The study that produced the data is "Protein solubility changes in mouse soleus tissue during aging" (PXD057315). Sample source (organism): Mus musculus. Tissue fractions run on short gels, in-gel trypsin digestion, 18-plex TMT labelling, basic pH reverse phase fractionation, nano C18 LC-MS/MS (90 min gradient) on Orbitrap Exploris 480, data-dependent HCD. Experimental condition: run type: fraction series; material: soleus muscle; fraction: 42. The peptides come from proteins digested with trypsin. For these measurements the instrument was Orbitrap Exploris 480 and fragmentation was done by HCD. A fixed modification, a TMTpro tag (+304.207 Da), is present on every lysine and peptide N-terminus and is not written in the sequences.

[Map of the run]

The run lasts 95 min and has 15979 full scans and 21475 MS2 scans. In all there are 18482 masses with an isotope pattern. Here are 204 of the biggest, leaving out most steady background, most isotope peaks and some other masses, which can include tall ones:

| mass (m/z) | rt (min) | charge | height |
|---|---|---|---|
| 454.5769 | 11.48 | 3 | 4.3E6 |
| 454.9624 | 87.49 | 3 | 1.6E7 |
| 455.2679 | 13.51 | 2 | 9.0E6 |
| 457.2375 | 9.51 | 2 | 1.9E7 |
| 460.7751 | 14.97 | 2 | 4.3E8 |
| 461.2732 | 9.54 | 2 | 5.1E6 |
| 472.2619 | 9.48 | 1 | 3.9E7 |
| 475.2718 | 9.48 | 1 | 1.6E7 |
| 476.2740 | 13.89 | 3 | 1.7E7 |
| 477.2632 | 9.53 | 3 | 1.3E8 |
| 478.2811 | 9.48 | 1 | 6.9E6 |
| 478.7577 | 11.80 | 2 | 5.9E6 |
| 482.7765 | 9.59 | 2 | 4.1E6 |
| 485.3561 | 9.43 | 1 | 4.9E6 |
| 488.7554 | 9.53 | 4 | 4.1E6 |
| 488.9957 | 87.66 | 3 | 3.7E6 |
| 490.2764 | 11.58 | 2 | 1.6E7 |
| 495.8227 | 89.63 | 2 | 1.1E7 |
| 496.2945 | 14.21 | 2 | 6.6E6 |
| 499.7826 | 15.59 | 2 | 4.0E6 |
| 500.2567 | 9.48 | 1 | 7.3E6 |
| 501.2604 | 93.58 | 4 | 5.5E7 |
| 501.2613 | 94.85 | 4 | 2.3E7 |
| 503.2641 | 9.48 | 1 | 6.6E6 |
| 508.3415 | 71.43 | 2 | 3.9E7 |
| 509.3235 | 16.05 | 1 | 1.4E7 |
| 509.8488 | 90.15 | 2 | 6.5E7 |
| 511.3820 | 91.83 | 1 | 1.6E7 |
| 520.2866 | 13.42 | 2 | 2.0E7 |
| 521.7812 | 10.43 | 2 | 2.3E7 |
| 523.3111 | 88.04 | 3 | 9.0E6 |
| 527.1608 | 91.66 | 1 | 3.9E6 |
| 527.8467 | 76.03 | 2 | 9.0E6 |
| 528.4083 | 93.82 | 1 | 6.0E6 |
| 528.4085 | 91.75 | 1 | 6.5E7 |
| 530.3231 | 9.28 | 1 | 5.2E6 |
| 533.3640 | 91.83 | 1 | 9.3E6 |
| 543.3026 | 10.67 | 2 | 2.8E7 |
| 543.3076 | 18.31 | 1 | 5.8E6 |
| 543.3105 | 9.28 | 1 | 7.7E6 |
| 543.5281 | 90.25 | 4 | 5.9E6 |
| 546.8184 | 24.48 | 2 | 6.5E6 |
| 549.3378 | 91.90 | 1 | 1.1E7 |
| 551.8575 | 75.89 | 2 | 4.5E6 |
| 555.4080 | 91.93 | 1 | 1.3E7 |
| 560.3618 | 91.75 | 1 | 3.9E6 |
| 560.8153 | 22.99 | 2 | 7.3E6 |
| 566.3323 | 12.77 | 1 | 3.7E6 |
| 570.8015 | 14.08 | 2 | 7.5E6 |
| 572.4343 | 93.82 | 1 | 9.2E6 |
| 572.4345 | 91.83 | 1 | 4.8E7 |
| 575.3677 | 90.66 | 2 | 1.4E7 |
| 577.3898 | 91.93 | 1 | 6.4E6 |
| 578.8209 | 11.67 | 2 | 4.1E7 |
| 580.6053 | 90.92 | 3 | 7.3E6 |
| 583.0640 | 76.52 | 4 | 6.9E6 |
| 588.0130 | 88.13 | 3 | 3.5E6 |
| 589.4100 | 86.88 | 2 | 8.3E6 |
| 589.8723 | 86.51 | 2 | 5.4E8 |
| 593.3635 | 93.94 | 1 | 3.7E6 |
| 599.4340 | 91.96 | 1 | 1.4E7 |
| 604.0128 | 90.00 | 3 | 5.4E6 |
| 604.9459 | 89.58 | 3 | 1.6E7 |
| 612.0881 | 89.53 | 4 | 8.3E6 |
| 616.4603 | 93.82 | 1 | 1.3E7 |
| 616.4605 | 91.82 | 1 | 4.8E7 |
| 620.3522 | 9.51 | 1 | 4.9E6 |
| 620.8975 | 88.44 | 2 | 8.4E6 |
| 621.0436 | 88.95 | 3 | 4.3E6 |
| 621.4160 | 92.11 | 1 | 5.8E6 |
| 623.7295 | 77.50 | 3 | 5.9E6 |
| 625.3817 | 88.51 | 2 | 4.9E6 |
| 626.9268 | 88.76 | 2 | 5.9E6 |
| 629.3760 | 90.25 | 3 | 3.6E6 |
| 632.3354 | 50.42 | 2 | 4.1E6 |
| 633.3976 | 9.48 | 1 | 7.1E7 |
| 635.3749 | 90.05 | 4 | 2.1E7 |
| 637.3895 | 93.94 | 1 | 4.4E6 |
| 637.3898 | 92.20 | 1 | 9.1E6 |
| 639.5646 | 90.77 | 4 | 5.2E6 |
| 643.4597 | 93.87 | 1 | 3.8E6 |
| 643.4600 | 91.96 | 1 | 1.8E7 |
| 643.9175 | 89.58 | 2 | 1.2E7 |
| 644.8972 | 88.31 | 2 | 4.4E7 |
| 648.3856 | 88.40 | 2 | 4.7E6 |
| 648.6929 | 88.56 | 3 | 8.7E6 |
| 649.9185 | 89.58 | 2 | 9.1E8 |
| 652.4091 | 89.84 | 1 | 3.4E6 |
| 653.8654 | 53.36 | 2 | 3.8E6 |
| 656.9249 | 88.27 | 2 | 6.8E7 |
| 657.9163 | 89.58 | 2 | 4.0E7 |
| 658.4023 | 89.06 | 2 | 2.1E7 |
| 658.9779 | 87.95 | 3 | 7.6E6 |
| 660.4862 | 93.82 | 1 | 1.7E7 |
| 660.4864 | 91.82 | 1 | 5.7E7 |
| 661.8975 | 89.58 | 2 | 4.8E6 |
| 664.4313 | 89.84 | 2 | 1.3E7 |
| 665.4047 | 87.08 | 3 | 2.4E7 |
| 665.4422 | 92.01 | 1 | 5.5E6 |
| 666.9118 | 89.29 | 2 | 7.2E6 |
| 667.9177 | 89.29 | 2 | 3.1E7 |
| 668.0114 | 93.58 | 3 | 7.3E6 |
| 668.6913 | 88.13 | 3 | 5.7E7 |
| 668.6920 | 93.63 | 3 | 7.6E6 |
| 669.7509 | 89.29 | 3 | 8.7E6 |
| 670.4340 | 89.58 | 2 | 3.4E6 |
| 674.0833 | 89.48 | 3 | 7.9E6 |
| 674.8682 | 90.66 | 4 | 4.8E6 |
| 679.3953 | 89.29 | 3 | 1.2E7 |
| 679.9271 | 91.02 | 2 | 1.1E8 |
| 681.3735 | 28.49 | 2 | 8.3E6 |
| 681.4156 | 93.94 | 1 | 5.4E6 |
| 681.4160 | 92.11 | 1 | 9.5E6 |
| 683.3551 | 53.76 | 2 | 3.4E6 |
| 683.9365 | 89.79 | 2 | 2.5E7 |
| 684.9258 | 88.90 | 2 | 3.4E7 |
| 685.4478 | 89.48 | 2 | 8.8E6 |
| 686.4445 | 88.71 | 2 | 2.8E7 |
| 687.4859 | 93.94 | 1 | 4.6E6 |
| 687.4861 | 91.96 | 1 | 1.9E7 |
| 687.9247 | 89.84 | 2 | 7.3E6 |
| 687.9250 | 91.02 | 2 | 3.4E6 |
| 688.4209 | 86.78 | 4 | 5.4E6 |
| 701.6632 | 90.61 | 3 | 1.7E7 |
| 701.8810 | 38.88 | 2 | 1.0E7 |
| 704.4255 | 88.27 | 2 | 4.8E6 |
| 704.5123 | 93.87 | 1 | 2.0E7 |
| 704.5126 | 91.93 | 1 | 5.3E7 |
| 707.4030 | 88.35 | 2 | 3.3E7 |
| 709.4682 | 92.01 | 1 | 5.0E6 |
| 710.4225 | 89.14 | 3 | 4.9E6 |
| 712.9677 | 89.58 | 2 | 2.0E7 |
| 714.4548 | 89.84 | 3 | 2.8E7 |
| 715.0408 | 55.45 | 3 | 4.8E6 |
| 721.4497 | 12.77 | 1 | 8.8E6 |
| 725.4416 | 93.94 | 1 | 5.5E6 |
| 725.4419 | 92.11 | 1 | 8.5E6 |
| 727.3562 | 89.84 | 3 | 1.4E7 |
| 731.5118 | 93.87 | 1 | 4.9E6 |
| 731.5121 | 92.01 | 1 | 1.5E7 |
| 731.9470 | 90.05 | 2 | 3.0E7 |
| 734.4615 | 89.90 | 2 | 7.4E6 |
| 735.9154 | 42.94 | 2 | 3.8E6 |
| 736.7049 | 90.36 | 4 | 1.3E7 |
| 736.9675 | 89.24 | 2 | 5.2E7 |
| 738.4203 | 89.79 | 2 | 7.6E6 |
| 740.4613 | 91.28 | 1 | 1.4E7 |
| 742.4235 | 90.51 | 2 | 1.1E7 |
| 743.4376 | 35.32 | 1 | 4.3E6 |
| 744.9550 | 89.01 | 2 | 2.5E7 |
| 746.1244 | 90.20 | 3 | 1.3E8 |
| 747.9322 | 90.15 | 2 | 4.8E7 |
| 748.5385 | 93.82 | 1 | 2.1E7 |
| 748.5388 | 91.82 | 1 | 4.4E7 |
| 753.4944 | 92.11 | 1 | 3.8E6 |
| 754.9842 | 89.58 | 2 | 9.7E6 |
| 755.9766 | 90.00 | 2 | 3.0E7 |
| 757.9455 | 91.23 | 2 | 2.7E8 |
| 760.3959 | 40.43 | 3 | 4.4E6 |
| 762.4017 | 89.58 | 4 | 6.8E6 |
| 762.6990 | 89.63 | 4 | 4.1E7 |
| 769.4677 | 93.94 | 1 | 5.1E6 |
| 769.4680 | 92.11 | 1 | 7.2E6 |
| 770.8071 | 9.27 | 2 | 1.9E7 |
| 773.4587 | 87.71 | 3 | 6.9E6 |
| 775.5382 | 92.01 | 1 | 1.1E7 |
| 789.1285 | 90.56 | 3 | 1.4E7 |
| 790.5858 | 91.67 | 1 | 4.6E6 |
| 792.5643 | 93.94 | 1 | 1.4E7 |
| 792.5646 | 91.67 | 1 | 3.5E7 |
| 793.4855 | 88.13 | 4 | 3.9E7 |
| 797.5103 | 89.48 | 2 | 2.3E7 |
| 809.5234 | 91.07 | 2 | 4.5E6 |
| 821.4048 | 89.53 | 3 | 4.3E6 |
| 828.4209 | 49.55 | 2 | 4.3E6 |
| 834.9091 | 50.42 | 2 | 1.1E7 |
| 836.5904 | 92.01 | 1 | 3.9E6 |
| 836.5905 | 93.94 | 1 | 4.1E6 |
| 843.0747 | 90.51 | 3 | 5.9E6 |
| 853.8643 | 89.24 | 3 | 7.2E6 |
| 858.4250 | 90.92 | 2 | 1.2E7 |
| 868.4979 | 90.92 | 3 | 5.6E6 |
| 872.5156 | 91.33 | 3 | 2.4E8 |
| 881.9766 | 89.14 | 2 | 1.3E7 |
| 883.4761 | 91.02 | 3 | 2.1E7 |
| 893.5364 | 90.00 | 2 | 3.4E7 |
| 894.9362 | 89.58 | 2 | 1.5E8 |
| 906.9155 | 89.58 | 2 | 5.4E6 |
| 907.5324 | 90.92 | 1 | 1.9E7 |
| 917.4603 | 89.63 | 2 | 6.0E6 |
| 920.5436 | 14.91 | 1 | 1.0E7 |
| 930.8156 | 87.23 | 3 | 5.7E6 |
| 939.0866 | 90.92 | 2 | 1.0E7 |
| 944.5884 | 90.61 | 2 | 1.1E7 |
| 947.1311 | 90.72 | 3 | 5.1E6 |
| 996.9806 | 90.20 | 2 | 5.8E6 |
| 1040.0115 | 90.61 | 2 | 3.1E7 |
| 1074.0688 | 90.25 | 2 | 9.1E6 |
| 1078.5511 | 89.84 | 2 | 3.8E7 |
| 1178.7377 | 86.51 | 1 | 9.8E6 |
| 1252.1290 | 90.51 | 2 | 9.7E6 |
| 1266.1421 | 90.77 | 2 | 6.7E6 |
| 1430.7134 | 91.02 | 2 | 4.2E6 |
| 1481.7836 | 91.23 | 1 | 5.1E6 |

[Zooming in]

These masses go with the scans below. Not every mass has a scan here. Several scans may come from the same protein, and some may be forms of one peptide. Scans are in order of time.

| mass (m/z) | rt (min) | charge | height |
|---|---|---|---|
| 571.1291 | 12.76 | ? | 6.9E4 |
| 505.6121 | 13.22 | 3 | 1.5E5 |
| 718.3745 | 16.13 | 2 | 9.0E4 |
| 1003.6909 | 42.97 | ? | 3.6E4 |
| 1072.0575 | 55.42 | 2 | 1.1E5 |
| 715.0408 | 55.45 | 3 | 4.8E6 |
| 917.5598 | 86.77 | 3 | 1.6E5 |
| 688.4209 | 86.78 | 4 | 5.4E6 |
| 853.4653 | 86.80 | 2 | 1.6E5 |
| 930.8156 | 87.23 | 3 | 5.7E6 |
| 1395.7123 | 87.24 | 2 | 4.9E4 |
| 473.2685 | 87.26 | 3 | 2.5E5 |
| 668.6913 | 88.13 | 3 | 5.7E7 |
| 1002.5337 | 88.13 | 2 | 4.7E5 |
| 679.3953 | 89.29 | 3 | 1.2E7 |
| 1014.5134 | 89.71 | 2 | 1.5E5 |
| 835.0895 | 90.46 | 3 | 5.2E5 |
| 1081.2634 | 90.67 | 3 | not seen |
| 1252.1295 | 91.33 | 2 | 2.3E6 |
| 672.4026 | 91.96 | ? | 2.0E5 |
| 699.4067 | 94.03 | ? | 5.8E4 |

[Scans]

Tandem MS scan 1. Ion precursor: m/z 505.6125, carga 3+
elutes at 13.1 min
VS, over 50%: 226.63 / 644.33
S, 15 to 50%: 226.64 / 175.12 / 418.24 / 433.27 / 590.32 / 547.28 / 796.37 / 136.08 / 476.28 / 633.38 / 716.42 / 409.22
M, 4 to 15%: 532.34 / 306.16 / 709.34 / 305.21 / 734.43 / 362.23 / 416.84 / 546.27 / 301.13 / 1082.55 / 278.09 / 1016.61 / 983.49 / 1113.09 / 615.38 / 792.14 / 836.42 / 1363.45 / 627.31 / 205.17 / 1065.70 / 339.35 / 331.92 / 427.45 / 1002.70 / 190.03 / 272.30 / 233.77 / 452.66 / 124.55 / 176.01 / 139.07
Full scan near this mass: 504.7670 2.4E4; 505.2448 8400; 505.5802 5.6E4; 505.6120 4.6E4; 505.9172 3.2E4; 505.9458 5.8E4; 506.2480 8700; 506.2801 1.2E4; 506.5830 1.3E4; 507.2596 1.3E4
Identified fragments: 644.33 (y6), 175.12 (y1), 418.24 (y4), 433.27 (b1), 547.28 (y5), 633.38 (b3), 716.42 (b4-H2O), 532.34 (b2), 305.21 (tag ion), 734.43 (b4), 1082.55 (y10), 983.49 (y9), 615.38 (b3-H2O), 627.31 (y6-NH3)
Best hit: QVTTHPEAATR (confidence 0.99)
From: Xin actin-binding repeat-containing protein 2 (Xirp2, Q4U4S6)

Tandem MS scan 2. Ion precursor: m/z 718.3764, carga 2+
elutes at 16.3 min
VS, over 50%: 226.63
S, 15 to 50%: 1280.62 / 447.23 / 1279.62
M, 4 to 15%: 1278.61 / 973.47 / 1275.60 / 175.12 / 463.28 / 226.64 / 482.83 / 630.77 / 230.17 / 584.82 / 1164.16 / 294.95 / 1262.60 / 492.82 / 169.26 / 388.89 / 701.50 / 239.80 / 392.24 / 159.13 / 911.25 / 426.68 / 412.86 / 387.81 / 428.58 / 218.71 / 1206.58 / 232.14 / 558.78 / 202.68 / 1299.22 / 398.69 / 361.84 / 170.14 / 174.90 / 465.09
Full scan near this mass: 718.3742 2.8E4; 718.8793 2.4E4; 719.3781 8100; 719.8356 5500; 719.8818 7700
Identified fragments: 447.23 (y4), 973.47 (y9), 175.12 (y1), 463.28 (b2), 392.24 (b1), 232.14 (y2)
Best hit: SAPINSDSQGR (confidence 0.90)
From: Phosphatidylinositol 5-phosphate 4-kinase type-2 beta (Pip4k2b, Q80XI4)

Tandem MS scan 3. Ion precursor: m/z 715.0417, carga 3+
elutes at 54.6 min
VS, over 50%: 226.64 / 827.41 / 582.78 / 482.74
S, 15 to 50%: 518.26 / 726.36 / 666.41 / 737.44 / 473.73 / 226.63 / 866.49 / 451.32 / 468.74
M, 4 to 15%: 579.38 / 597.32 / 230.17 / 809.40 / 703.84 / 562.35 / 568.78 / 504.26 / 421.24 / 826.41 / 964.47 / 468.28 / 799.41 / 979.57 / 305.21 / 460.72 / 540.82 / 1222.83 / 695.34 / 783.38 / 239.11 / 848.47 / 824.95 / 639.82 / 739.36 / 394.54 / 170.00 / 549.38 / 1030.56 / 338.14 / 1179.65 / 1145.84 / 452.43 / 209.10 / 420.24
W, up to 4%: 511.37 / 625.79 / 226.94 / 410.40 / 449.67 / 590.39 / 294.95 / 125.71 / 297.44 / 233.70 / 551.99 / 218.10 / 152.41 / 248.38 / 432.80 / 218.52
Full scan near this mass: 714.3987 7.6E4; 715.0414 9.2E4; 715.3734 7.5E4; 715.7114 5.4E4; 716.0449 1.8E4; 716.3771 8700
Identified fragments: 827.41 (b4), 582.78 (b7^2+), 482.74 (b5^2+), 518.26 (b6^2+), 726.36 (b3), 666.41 (y3), 737.44 (y4), 473.73 (b5-H2O^2+), 866.49 (y5), 451.32 (y1), 579.38 (y2), 597.32 (b2), 809.40 (b4-H2O), 703.84 (b9^2+), 562.35 (y2-NH3), 964.47 (b5), 468.28 (b1), 799.41 (a4), 979.57 (y6), 305.21 (tag ion), 239.11 (TH internal), 848.47 (y5-H2O), 739.36 (b10^2+), 338.14 (HAE internal), 1179.65 (y8), 209.10 (HA internal)
Best hit: YEETHAELEASQK (confidence 0.99)
From: Myosin-2 (Myh2, G3UW82) (or a close relative)

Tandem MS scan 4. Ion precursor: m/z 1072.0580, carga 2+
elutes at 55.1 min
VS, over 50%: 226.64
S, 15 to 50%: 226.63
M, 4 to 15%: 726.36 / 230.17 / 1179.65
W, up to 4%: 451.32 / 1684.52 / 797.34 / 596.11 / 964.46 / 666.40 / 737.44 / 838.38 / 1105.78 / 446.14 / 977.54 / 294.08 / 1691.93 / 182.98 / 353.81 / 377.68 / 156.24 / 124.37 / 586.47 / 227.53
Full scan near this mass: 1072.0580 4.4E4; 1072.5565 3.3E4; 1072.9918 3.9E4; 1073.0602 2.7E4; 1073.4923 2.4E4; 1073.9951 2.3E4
The same neutral mass as scan 3, at another charge. Shared peaks include scan 3's b3, b5, y1, y3, y4 and y8.
Identified fragments: 726.36 (b3), 1179.65 (y8), 451.32 (y1), 964.46 (b5), 666.40 (y3), 737.44 (y4), 838.38 (b12-NH3^2+)
Best hit: YEETHAELEASQK (confidence 0.90)
From: Myosin-2 (Myh2, G3UW82) (or a close relative)

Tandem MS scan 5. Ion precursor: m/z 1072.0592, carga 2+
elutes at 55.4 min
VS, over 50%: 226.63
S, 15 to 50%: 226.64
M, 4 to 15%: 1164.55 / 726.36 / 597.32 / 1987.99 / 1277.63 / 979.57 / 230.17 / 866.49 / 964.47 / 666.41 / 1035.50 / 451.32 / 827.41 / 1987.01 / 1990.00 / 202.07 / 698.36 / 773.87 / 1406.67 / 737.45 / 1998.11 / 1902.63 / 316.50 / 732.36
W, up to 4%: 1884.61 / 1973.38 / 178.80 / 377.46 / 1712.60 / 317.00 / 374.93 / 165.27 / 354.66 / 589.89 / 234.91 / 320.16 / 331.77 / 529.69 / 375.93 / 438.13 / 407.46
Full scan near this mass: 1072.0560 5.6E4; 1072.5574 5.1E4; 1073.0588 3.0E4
Same neutral mass as scan 3, at another charge. Recurring here: scan 3's b3, b4, b5, y1, y3, y4, y5 and y6.
Identified fragments: 1164.55 (b7), 726.36 (b3), 597.32 (b2), 1277.63 (b8), 979.57 (y6), 866.49 (y5), 964.47 (b5), 666.41 (y3), 1035.50 (b6), 451.32 (y1), 827.41 (b4), 698.36 (a3), 773.87 (b11-H2O^2+), 1406.67 (b9), 737.45 (y4)
Best hit: YEETHAELEASQK (confidence 0.99)
From: Myosin-2 (Myh2, G3UW82) (or a close relative)

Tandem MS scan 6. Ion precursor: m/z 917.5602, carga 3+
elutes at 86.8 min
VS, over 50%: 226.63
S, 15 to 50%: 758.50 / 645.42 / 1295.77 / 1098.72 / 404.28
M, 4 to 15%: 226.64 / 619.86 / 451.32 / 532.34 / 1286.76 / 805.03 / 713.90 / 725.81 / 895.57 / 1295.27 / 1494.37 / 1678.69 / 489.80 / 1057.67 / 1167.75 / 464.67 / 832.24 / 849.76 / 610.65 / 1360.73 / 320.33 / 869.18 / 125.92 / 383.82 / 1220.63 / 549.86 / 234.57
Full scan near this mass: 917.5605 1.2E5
Identified fragments: 758.50 (b4), 645.42 (b3), 1098.72 (y4), 404.28 (b1), 619.86 (b8^2+), 451.32 (y1), 532.34 (b2), 713.90 (b10^2+), 895.57 (b5), 489.80 (b6-H2O^2+), 549.86 (y4^2+)
Best hit: VQLLHTQNTSLINTKK (confidence 0.99)
From: Myosin-2 (Myh2, G3UW82) (or a close relative)

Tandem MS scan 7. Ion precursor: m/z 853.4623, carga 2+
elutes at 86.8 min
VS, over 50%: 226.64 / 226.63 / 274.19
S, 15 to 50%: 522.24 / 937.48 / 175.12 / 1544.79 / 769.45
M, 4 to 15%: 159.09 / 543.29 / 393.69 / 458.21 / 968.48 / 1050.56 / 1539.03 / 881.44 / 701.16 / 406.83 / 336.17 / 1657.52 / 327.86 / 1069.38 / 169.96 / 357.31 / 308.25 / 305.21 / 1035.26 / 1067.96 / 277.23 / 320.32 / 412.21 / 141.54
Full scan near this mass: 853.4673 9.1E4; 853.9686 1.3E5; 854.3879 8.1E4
Identified fragments: 274.19 (y2), 937.48 (b6), 175.12 (y1), 769.45 (y7), 543.29 (y5), 1050.56 (b7), 305.21 (tag ion)
Best hit: TVSETDIIPGDVR (confidence 0.90)
From: Xin actin-binding repeat-containing protein 2 (Xirp2, Q4U4S6)

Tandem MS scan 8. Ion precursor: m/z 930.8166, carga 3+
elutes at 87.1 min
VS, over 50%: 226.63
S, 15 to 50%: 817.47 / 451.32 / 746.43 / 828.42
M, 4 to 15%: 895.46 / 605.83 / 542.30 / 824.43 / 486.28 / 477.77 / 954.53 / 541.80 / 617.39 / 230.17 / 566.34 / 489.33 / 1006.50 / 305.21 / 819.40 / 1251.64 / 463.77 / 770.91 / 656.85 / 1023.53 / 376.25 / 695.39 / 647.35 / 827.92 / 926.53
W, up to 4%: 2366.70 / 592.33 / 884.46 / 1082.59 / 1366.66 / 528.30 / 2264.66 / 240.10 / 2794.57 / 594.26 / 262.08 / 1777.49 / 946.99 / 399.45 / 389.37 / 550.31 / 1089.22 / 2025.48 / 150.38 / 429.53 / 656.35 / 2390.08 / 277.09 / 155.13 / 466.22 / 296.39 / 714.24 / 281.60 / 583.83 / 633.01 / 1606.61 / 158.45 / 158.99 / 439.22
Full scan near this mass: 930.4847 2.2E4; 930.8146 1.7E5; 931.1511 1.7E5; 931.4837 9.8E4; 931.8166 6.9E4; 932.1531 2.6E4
Identified fragments: 817.47 (b5), 451.32 (y1), 746.43 (b4), 895.46 (y5), 605.83 (b8^2+), 824.43 (y4), 477.77 (b6^2+), 954.53 (b6), 541.80 (b7^2+), 617.39 (b3), 566.34 (y2), 489.33 (b2), 1006.50 (y6-NH3), 305.21 (tag ion), 819.40 (b12-NH3^2+), 1251.64 (y8), 1023.53 (y6), 376.25 (b1), 695.39 (y3), 647.35 (b9-H2O^2+), 827.92 (b12^2+), 926.53 (a6), 884.46 (b13^2+), 1082.59 (b7), 1366.66 (y9), 656.35 (b9^2+)
Best hit: ALQEAHQQTLDDLQAEEDK (confidence 0.99)
From: Myosin-2 (Myh2, G3UW82) (or a close relative)

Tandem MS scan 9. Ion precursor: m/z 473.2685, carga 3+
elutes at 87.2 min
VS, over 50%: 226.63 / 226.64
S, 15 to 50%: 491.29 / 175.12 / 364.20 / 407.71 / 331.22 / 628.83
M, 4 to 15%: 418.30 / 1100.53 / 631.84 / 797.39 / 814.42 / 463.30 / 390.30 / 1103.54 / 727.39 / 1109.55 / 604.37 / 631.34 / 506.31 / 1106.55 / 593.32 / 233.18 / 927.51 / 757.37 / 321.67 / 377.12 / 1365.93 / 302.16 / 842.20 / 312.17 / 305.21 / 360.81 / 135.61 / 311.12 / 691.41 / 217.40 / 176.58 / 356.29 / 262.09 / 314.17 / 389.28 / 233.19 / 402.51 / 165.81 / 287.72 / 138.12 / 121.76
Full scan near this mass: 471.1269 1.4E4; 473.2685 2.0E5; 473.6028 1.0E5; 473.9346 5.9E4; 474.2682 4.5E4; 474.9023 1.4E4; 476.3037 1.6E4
Identified fragments: 364.20 (y3^2+), 407.71 (y4^2+), 797.39 (y4-NH3), 814.42 (y4), 727.39 (y3), 927.51 (y5), 305.21 (tag ion)
Best hit: GEISM[+15.9949]EK (confidence 0.60); LWQADVPAGR selected as M+1 (confidence 0.05)
Different peptides fit this precursor.
From: Microfibrillar-associated protein 1A (Mfap1a, C0HKD8), if the peptide is right

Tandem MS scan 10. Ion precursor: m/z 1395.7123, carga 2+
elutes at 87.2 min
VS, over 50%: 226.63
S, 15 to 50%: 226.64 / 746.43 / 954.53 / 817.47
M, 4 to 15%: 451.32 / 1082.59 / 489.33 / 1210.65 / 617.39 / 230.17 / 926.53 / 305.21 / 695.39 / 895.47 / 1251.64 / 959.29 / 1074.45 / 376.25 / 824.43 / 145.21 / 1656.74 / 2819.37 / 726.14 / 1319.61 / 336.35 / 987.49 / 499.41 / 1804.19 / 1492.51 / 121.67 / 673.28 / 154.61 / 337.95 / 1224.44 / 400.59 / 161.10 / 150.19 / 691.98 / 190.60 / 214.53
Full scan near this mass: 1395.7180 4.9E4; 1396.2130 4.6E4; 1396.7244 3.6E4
The same neutral mass as scan 8, at another charge and at about the same time. The peaks in common include scan 8's b5, b6, b7, y1, y3, y4, y5 and y8.
Identified fragments: 746.43 (b4), 954.53 (b6), 817.47 (b5), 451.32 (y1), 1082.59 (b7), 489.33 (b2), 1210.65 (b8), 617.39 (b3), 926.53 (a6), 305.21 (tag ion), 695.39 (y3), 895.47 (y5), 1251.64 (y8), 376.25 (b1), 824.43 (y4), 987.49 (y14^2+)
Best hit: ALQEAHQQTLDDLQAEEDK (confidence 0.90)
From: Myosin-2 (Myh2, G3UW82) (or a close relative)

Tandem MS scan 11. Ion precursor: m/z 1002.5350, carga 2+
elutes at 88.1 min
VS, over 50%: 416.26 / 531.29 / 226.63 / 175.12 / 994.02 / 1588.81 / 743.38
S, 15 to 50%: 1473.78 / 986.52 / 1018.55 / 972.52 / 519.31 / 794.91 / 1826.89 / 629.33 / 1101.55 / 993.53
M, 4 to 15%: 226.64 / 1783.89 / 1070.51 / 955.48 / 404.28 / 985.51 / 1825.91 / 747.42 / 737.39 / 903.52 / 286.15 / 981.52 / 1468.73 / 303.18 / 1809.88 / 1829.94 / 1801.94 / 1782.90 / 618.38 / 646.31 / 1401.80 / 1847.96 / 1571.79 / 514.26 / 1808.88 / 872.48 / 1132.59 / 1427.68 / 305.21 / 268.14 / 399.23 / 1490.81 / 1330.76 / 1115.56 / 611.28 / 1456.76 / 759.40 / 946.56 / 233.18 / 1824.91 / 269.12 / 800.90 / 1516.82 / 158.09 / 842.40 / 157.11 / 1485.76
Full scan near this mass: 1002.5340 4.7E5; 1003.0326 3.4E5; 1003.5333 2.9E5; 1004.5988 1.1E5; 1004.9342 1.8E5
Identified fragments: 416.26 (y3), 531.29 (y4), 175.12 (y1), 994.02 (parent-NH3^2+), 1588.81 (b11), 743.38 (y12^2+), 1473.78 (b10), 986.52 (y8), 1018.55 (b6), 519.31 (b2), 794.91 (b11^2+), 629.33 (y10^2+), 1101.55 (y9), 993.53 (parent-H2O^2+), 404.28 (b1), 747.42 (b4), 737.39 (b10^2+), 903.52 (b5), 286.15 (y2-NH3), 1468.73 (y12-NH3), 303.18 (y2), 1829.94 (b13), 1801.94 (a13), 618.38 (b3), 646.31 (y5), 1571.79 (b11-NH3), 514.26 (y4-NH3), 872.48 (y7), 1132.59 (b7), 305.21 (tag ion), 399.23 (y3-NH3), 1115.56 (b7-NH3), 1456.76 (b10-NH3), 759.40 (y6), 800.90 (y13^2+), 158.09 (y1-NH3), 157.11 (y1-H2O), 1485.76 (y12)
Best hit: VDVERDNLIDDLQR (confidence 0.99)
From: Desmin (Des, P31001)

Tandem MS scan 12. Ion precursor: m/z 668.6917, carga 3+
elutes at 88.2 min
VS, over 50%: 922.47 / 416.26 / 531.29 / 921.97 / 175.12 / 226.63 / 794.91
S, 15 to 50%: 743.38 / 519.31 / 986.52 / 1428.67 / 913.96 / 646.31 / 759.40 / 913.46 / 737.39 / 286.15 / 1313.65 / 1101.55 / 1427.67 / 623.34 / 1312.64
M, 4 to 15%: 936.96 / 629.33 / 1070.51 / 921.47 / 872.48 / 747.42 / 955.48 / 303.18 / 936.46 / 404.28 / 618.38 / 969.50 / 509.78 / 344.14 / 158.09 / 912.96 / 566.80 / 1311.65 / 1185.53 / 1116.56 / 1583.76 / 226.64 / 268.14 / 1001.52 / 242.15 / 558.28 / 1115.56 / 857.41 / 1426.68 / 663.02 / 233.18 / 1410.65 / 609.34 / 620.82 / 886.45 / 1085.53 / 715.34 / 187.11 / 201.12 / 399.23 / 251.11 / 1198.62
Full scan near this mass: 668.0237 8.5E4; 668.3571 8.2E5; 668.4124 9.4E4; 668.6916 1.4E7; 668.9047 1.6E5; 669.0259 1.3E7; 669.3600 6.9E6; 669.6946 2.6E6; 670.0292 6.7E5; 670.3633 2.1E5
The same neutral mass as scan 11, in a different charge state and at about the same time. The peaks in common include that scan's y4, y5, y6, y7, y8, y9, y10^2+ and y12^2+.
Identified fragments: 416.26 (y3), 531.29 (y4), 175.12 (y1), 794.91 (b11^2+), 743.38 (y12^2+), 519.31 (b2), 986.52 (y8), 646.31 (y5), 759.40 (y6), 737.39 (b10^2+), 286.15 (y2-NH3), 1101.55 (y9), 623.34 (b8^2+), 629.33 (y10^2+), 872.48 (y7), 747.42 (b4), 303.18 (y2), 404.28 (b1), 618.38 (b3), 969.50 (y8-NH3), 509.78 (b6^2+), 344.14 (DVE internal), 158.09 (y1-NH3), 566.80 (b7^2+), 1116.56 (b7-NH3 isotope), 1583.76 (y13-NH3), 1001.52 (b6-NH3), 242.15 (LQ internal), 558.28 (b7-NH3^2+), 1115.56 (b7-NH3), 663.02 (parent-NH3^3+), 620.82 (y10-NH3^2+), 399.23 (y3-NH3)
Best hit: VDVERDNLIDDLQR (confidence 0.99)
From: Desmin (Des, P31001)

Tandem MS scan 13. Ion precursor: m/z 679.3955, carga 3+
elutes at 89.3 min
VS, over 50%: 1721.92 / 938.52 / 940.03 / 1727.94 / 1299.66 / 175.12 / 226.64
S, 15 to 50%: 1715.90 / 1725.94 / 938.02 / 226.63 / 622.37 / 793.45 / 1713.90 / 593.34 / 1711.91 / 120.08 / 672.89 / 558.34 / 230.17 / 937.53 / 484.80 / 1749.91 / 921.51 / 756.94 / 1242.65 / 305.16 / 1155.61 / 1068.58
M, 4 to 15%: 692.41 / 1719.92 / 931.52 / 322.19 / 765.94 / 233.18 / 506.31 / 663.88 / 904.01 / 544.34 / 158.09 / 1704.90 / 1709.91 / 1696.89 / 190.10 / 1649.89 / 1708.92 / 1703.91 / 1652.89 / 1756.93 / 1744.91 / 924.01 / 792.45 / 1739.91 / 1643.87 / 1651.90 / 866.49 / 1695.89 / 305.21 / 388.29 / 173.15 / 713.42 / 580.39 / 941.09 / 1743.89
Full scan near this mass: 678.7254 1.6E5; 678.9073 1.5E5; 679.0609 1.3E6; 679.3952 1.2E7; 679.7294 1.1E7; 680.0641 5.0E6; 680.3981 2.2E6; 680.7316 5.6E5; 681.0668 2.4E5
Identified fragments: 1299.66 (y12), 175.12 (y1), 622.37 (b6^2+), 793.45 (y7), 593.34 (y5), 120.08 (immonium F), 672.89 (b7^2+), 558.34 (b5^2+), 484.80 (b4^2+), 921.51 (y8), 756.94 (b9-H2O^2+), 1242.65 (y11), 305.16 (y2-NH3), 1155.61 (y10), 1068.58 (y9), 692.41 (y6), 322.19 (y2), 765.94 (b9^2+), 506.31 (y4), 663.88 (b7-H2O^2+), 158.09 (y1-NH3), 792.45 (b10-H2O^2+), 305.21 (tag ion), 713.42 (b8-H2O^2+)
Best hit: KGSSFQTVSALFR (confidence 0.99)
From: Myosin-2 (Myh2, G3UW82) (or a close relative)

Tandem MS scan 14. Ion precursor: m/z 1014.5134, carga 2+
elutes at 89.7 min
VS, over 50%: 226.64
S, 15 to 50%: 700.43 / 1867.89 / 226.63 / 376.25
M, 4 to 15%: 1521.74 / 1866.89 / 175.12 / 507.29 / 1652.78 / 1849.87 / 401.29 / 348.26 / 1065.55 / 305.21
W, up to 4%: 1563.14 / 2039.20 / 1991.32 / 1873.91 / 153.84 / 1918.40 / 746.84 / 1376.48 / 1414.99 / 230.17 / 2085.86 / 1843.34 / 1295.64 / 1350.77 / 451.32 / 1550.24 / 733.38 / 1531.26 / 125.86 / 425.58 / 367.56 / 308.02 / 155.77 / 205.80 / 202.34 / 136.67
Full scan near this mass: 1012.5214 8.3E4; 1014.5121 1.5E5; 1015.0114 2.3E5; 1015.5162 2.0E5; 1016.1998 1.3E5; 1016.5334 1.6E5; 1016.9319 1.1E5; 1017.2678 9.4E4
Identified fragments: 700.43 (y6), 376.25 (b1), 1521.74 (y13), 175.12 (y1), 507.29 (b2), 1652.78 (y14), 401.29 (y3), 348.26 (a1), 1065.55 (y9), 305.21 (tag ion), 1295.64 (y11), 733.38 (b4)
Best hit: AMPETESYDAVEIIR (confidence 0.99)
From: Xin actin-binding repeat-containing protein 2 (Xirp2, Q4U4S6)

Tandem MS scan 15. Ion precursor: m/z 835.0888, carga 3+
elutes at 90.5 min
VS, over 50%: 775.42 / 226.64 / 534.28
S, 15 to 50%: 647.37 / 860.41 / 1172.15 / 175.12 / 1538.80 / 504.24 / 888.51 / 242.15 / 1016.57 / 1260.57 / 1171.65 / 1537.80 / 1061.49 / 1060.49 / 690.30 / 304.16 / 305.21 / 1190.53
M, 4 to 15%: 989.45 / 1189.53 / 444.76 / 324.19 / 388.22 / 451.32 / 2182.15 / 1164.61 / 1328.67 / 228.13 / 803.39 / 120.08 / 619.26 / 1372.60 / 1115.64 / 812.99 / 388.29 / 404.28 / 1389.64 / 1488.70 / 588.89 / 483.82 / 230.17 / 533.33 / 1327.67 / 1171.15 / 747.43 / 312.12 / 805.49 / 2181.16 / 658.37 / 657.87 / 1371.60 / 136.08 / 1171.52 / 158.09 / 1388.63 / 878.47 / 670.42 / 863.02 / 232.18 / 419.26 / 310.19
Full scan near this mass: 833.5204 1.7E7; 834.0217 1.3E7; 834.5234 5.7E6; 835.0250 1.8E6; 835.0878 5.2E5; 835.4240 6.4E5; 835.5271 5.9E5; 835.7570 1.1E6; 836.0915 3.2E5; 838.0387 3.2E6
Identified fragments: 775.42 (b4), 534.28 (b2), 647.37 (b3), 860.41 (y8), 175.12 (y1), 504.24 (y4), 888.51 (b5), 242.15 (LQ internal), 1016.57 (b6), 1260.57 (y12), 1061.49 (y10 isotope), 1060.49 (y10), 690.30 (y6), 304.16 (y2), 305.21 (tag ion), 1190.53 (y11 isotope), 989.45 (y9), 1189.53 (y11), 228.13 (QV internal), 803.39 (y7), 619.26 (y5), 1372.60 (y13-NH3 isotope), 1115.64 (b7), 1389.64 (y13 isotope), 747.43 (a4), 1371.60 (y13-NH3), 1171.52 (y11-H2O), 158.09 (y1-NH3), 1388.63 (y13), 419.26 (b1)
Best hit: NDLQLQVQAEAEGLADAEER (confidence 0.99)
From: Myosin-2 (Myh2, G3UW82)

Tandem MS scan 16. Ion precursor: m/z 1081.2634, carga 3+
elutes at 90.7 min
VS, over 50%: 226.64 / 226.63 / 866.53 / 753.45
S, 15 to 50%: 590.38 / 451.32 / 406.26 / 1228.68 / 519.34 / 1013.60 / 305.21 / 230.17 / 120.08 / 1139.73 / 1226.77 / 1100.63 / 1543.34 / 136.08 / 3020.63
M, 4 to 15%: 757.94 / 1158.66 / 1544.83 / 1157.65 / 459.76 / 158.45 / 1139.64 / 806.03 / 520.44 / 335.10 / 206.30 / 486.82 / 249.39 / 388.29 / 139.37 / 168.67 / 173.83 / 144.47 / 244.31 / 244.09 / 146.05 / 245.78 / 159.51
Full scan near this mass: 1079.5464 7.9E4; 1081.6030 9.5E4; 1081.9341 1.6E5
Identified fragments: 866.53 (b5), 753.45 (b4), 590.38 (b3), 451.32 (y1), 406.26 (b1), 1228.68 (b9), 519.34 (b2), 1013.60 (b6), 305.21 (tag ion), 120.08 (immonium F), 1139.73 (y6), 1226.77 (y7), 1100.63 (b7), 136.08 (immonium Y), 1158.66 (b8 isotope), 1157.65 (b8), 1139.64 (b8-H2O)
Best hit: TLAYLFSGAQTAEAEASSGGAAKK (confidence 0.99)
From: Myosin-2 (Myh2, G3UW82)

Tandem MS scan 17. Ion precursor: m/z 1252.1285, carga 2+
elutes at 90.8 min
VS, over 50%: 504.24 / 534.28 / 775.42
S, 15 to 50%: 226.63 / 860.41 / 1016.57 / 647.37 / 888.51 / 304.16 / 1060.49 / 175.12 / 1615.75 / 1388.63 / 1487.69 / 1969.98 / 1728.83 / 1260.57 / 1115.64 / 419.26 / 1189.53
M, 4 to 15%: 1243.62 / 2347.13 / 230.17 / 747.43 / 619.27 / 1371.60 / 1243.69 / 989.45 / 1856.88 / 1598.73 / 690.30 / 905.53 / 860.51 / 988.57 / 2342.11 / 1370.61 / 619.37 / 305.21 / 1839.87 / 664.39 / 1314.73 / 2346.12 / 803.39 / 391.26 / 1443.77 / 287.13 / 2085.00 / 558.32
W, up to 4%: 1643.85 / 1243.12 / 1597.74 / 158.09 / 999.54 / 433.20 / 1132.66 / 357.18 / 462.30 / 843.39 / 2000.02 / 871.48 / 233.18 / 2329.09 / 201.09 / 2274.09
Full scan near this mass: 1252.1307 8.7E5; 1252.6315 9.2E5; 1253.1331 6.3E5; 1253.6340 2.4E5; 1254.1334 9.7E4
The same neutral mass as scan 15, at another charge and at about the same time. Shared peaks include scan 15's y6, y7, y8, y9, y10, y11, y12 and y13.
Identified fragments: 504.24 (y4), 534.28 (b2), 775.42 (b4), 860.41 (y8), 1016.57 (b6), 647.37 (b3), 888.51 (b5), 304.16 (y2), 1060.49 (y10), 175.12 (y1), 1615.75 (y15), 1388.63 (y13), 1487.69 (y14), 1969.98 (y18), 1728.83 (y16), 1260.57 (y12), 1115.64 (b7), 419.26 (b1), 1189.53 (y11), 1243.62 (parent-NH3^2+), 747.43 (a4), 619.27 (y5), 1371.60 (y13-NH3), 1243.69 (b8), 989.45 (y9), 1856.88 (y17), 1598.73 (y15-NH3), 690.30 (y6), 860.51 (a5), 988.57 (a6), 1370.61 (y13-H2O), 619.37 (a3), 305.21 (tag ion), 1839.87 (y17-NH3), 1314.73 (b9), 803.39 (y7), 391.26 (a1), 1443.77 (b10), 287.13 (y2-NH3), 2085.00 (y19), 1643.85 (b12), 1243.12 (parent-H2O^2+), 1597.74 (y15-H2O), 158.09 (y1-NH3), 999.54 (b6-NH3), 433.20 (y3), 357.18 (DLQ internal), 843.39 (y8-NH3), 2000.02 (b16), 871.48 (b5-NH3), 201.09 (AE internal)
Best hit: NDLQLQVQAEAEGLADAEER (confidence 0.99)
From: Myosin-2 (Myh2, G3UW82)

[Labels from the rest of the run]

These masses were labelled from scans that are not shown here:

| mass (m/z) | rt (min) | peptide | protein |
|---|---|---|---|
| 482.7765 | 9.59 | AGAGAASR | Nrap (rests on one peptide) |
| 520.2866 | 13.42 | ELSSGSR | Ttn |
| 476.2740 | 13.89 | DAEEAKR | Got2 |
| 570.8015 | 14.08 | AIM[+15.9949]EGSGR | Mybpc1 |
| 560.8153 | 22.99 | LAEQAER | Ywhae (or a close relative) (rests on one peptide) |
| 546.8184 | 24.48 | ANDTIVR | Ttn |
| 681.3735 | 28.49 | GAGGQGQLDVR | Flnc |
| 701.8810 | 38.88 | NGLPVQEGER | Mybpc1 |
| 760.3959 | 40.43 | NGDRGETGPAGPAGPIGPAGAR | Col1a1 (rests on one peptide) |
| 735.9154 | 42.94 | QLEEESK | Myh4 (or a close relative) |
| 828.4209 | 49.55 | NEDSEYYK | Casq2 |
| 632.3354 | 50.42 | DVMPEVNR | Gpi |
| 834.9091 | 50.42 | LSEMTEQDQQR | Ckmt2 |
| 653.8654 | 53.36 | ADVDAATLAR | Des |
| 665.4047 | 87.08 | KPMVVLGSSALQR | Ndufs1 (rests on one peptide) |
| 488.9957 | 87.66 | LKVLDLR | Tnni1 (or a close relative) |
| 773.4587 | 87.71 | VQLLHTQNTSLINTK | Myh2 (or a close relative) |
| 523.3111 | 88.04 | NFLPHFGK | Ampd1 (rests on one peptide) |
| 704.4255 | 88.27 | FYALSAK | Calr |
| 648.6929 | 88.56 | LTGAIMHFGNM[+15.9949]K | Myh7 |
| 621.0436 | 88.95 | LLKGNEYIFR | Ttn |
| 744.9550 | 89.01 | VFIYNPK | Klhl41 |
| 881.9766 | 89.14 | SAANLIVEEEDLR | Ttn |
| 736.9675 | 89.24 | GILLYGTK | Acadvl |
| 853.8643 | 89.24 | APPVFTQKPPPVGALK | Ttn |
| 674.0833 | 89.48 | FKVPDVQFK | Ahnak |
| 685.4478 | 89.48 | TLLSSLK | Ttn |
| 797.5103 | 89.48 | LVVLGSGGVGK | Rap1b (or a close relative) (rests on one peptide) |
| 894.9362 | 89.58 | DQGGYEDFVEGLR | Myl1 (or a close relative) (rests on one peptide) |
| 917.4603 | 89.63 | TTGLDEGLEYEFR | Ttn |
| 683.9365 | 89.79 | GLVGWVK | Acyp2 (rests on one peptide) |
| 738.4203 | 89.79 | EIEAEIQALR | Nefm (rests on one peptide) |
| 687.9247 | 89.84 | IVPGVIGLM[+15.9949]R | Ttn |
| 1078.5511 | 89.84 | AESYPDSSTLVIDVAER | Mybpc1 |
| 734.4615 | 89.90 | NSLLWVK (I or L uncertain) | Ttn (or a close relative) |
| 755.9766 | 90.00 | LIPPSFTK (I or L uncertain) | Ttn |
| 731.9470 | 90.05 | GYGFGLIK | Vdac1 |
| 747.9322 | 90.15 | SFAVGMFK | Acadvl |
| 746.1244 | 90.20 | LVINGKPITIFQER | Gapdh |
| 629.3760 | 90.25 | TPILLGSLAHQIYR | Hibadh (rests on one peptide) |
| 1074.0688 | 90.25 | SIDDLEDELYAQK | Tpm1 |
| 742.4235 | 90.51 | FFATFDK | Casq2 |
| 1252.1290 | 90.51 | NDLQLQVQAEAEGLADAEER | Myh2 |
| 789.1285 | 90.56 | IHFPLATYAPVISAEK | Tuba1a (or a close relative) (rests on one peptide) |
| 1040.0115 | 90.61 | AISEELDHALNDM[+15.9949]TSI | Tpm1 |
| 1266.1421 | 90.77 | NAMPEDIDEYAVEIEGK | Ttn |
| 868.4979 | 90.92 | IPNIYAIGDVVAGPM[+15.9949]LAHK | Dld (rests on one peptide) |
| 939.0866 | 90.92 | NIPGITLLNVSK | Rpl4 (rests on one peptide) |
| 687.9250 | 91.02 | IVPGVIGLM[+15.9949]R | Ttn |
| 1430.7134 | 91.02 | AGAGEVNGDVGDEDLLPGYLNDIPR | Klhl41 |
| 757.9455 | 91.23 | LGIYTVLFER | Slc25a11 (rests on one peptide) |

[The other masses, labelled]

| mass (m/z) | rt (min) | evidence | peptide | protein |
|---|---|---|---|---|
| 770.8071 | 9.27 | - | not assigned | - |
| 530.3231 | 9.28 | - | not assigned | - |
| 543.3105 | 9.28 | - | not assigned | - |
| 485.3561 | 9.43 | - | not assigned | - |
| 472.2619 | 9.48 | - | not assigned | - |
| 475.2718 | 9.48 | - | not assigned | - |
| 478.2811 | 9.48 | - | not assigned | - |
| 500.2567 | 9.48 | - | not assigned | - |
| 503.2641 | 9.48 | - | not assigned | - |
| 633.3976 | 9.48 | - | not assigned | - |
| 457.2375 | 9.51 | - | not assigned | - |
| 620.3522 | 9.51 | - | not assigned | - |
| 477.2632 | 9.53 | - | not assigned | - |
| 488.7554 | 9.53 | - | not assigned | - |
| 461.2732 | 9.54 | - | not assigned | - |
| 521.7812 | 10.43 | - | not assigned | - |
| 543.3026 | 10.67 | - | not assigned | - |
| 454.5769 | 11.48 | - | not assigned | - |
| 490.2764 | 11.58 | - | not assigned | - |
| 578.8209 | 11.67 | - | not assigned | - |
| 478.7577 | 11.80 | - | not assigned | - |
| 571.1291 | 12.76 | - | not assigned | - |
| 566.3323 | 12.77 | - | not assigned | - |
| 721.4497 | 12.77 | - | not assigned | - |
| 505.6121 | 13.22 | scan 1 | QVTTHPEAATR | Xirp2 |
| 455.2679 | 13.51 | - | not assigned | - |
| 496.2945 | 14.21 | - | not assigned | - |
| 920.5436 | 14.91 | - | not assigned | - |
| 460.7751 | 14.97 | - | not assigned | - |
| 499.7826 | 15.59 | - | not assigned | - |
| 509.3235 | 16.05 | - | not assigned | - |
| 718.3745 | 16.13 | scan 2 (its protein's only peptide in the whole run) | SAPINSDSQGR | Pip4k2b (rests on one peptide) |
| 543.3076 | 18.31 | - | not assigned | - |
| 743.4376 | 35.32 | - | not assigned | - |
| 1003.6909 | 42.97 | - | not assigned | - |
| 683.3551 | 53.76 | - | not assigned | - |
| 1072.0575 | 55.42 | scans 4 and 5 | YEETHAELEASQK | Myh2 (or a close relative) |
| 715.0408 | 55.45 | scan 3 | YEETHAELEASQK | Myh2 (or a close relative) |
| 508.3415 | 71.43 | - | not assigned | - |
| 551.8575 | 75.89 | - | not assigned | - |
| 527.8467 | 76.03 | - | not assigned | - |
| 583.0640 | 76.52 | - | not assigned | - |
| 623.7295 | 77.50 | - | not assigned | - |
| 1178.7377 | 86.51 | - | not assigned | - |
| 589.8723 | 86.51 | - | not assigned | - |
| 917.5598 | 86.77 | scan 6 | VQLLHTQNTSLINTKK | Myh2 (or a close relative) |
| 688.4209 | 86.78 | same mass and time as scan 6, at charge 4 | VQLLHTQNTSLINTKK | Myh2 (or a close relative) |
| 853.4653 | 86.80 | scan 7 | TVSETDIIPGDVR | Xirp2 |
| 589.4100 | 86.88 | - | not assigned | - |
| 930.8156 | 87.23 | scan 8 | ALQEAHQQTLDDLQAEEDK | Myh2 (or a close relative) |
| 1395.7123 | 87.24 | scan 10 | ALQEAHQQTLDDLQAEEDK | Myh2 (or a close relative) |
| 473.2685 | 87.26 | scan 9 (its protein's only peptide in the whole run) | GEISM[+15.9949]EK (uncertain) | Mfap1a, if the peptide is right (rests on one peptide) |
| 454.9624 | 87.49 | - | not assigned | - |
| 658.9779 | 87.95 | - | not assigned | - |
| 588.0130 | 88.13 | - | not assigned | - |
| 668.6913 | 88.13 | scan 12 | VDVERDNLIDDLQR | Des |
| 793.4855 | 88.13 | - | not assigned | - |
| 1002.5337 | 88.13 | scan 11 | VDVERDNLIDDLQR | Des |
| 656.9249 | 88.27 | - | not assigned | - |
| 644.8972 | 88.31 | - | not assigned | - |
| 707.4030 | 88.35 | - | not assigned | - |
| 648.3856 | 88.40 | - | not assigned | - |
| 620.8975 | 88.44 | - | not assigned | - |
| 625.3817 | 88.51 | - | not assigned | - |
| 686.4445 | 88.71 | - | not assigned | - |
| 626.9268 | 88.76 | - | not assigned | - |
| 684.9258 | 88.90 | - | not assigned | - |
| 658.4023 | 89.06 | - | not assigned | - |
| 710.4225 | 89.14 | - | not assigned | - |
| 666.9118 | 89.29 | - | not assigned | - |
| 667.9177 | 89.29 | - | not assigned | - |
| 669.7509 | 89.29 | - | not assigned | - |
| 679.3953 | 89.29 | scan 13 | KGSSFQTVSALFR | Myh2 (or a close relative) |
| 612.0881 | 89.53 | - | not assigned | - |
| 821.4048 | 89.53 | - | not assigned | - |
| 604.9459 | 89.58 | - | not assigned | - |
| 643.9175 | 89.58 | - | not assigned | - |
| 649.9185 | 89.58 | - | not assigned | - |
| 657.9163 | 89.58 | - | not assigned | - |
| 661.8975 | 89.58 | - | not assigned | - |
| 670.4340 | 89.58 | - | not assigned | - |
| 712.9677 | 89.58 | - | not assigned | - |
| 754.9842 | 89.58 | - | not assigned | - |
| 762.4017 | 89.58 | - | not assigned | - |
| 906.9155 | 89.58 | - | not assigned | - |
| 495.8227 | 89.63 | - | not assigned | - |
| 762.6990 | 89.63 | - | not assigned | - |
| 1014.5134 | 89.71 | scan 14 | AMPETESYDAVEIIR | Xirp2 |
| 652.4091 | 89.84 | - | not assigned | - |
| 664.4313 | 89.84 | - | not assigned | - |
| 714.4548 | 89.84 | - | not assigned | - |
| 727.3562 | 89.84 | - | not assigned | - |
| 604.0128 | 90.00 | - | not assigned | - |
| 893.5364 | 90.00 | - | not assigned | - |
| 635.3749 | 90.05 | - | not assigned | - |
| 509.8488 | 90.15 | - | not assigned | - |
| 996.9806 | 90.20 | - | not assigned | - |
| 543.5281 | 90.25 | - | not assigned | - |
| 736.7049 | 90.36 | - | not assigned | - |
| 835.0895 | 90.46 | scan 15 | NDLQLQVQAEAEGLADAEER | Myh2 |
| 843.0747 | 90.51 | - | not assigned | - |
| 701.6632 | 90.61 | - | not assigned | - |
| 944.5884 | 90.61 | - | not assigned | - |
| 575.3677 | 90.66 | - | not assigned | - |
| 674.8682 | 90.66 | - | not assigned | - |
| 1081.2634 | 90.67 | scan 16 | TLAYLFSGAQTAEAEASSGGAAKK | Myh2 |
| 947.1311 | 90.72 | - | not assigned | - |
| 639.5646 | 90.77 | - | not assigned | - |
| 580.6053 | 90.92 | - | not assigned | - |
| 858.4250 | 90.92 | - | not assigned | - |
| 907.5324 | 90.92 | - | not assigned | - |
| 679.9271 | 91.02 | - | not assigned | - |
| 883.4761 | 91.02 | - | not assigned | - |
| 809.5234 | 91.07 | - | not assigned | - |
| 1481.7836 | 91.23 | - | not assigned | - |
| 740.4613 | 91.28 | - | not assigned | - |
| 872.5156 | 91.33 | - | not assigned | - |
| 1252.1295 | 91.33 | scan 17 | NDLQLQVQAEAEGLADAEER | Myh2 |
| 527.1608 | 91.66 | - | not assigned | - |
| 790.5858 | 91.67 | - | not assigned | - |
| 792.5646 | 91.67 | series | likely an ethoxylated polymer, in a series 44.026 Da apart in neutral mass | - |
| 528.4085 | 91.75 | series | likely an ethoxylated polymer, in a series 44.026 Da apart in neutral mass | - |
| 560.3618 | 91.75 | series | likely an ethoxylated polymer, in a series 44.026 Da apart in neutral mass | - |
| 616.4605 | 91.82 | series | likely an ethoxylated polymer, in a series 44.026 Da apart in neutral mass | - |
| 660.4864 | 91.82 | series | likely an ethoxylated polymer, in a series 44.026 Da apart in neutral mass | - |
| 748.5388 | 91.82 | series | likely an ethoxylated polymer, in a series 44.026 Da apart in neutral mass | - |
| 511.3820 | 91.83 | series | likely an ethoxylated polymer, in a series 44.026 Da apart in neutral mass | - |
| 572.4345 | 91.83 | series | likely an ethoxylated polymer, in a series 44.026 Da apart in neutral mass | - |
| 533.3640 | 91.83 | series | likely an ethoxylated polymer, in a series 44.026 Da apart in neutral mass | - |
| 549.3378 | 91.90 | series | likely an ethoxylated polymer, in a series 44.026 Da apart in neutral mass | - |
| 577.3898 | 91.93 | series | likely an ethoxylated polymer, in a series 44.026 Da apart in neutral mass | - |
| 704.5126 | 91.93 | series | likely an ethoxylated polymer, in a series 44.026 Da apart in neutral mass | - |
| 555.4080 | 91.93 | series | likely an ethoxylated polymer, in a series 44.026 Da apart in neutral mass | - |
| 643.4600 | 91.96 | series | likely an ethoxylated polymer, in a series 44.026 Da apart in neutral mass | - |
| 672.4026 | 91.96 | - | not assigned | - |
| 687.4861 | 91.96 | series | likely an ethoxylated polymer, in a series 44.026 Da apart in neutral mass | - |
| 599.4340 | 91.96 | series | likely an ethoxylated polymer, in a series 44.026 Da apart in neutral mass | - |
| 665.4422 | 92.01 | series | likely an ethoxylated polymer, in a series 44.026 Da apart in neutral mass | - |
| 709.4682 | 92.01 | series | likely an ethoxylated polymer, in a series 44.026 Da apart in neutral mass | - |
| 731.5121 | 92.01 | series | likely an ethoxylated polymer, in a series 44.026 Da apart in neutral mass | - |
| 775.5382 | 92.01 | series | likely an ethoxylated polymer, in a series 44.026 Da apart in neutral mass | - |
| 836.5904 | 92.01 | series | likely an ethoxylated polymer, in a series 44.026 Da apart in neutral mass | - |
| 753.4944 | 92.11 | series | likely an ethoxylated polymer, in a series 44.026 Da apart in neutral mass | - |
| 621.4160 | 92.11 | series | likely an ethoxylated polymer, in a series 44.026 Da apart in neutral mass | - |
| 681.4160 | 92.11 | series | likely an ethoxylated polymer, in a series 44.026 Da apart in neutral mass | - |
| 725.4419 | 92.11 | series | likely an ethoxylated polymer, in a series 44.026 Da apart in neutral mass | - |
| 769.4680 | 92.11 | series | likely an ethoxylated polymer, in a series 44.026 Da apart in neutral mass | - |
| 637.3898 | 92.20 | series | likely an ethoxylated polymer, in a series 44.026 Da apart in neutral mass | - |
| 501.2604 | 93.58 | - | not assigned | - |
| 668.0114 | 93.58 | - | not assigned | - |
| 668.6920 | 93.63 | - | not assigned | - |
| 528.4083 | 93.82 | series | likely an ethoxylated polymer, in a series 44.026 Da apart in neutral mass | - |
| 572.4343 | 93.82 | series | likely an ethoxylated polymer, in a series 44.026 Da apart in neutral mass | - |
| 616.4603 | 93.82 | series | likely an ethoxylated polymer, in a series 44.026 Da apart in neutral mass | - |
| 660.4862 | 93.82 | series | likely an ethoxylated polymer, in a series 44.026 Da apart in neutral mass | - |
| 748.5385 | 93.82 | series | likely an ethoxylated polymer, in a series 44.026 Da apart in neutral mass | - |
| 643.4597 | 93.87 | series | likely an ethoxylated polymer, in a series 44.026 Da apart in neutral mass | - |
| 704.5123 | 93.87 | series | likely an ethoxylated polymer, in a series 44.026 Da apart in neutral mass | - |
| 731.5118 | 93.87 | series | likely an ethoxylated polymer, in a series 44.026 Da apart in neutral mass | - |
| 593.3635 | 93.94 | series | likely an ethoxylated polymer, in a series 44.026 Da apart in neutral mass | - |
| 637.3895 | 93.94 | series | likely an ethoxylated polymer, in a series 44.026 Da apart in neutral mass | - |
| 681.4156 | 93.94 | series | likely an ethoxylated polymer, in a series 44.026 Da apart in neutral mass | - |
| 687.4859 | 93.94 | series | likely an ethoxylated polymer, in a series 44.026 Da apart in neutral mass | - |
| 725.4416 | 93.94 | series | likely an ethoxylated polymer, in a series 44.026 Da apart in neutral mass | - |
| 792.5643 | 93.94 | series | likely an ethoxylated polymer, in a series 44.026 Da apart in neutral mass | - |
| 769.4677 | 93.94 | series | likely an ethoxylated polymer, in a series 44.026 Da apart in neutral mass | - |
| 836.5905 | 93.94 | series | likely an ethoxylated polymer, in a series 44.026 Da apart in neutral mass | - |
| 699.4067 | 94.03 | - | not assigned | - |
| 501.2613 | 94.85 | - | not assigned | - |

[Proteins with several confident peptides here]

- Scans 1, 7 and 14: 3 peptides of Xin actin-binding repeat-containing protein 2 (Xirp2, Q4U4S6). These scans cover residues 1574-1586, 2823-2833 and 3023-3037 of its 3784 residues.
- Scans 3, 4, 5, 6, 8, 10, 13, 15, 16 and 17: 6 peptides of Myosin-2 (Myh2, G3UW82). These scans cover residues 619-642, 647-659, 892-911, 1005-1023, 1467-1479 and 1720-1735 of its 1942 residues. 4 of the peptides could also come from a close relative.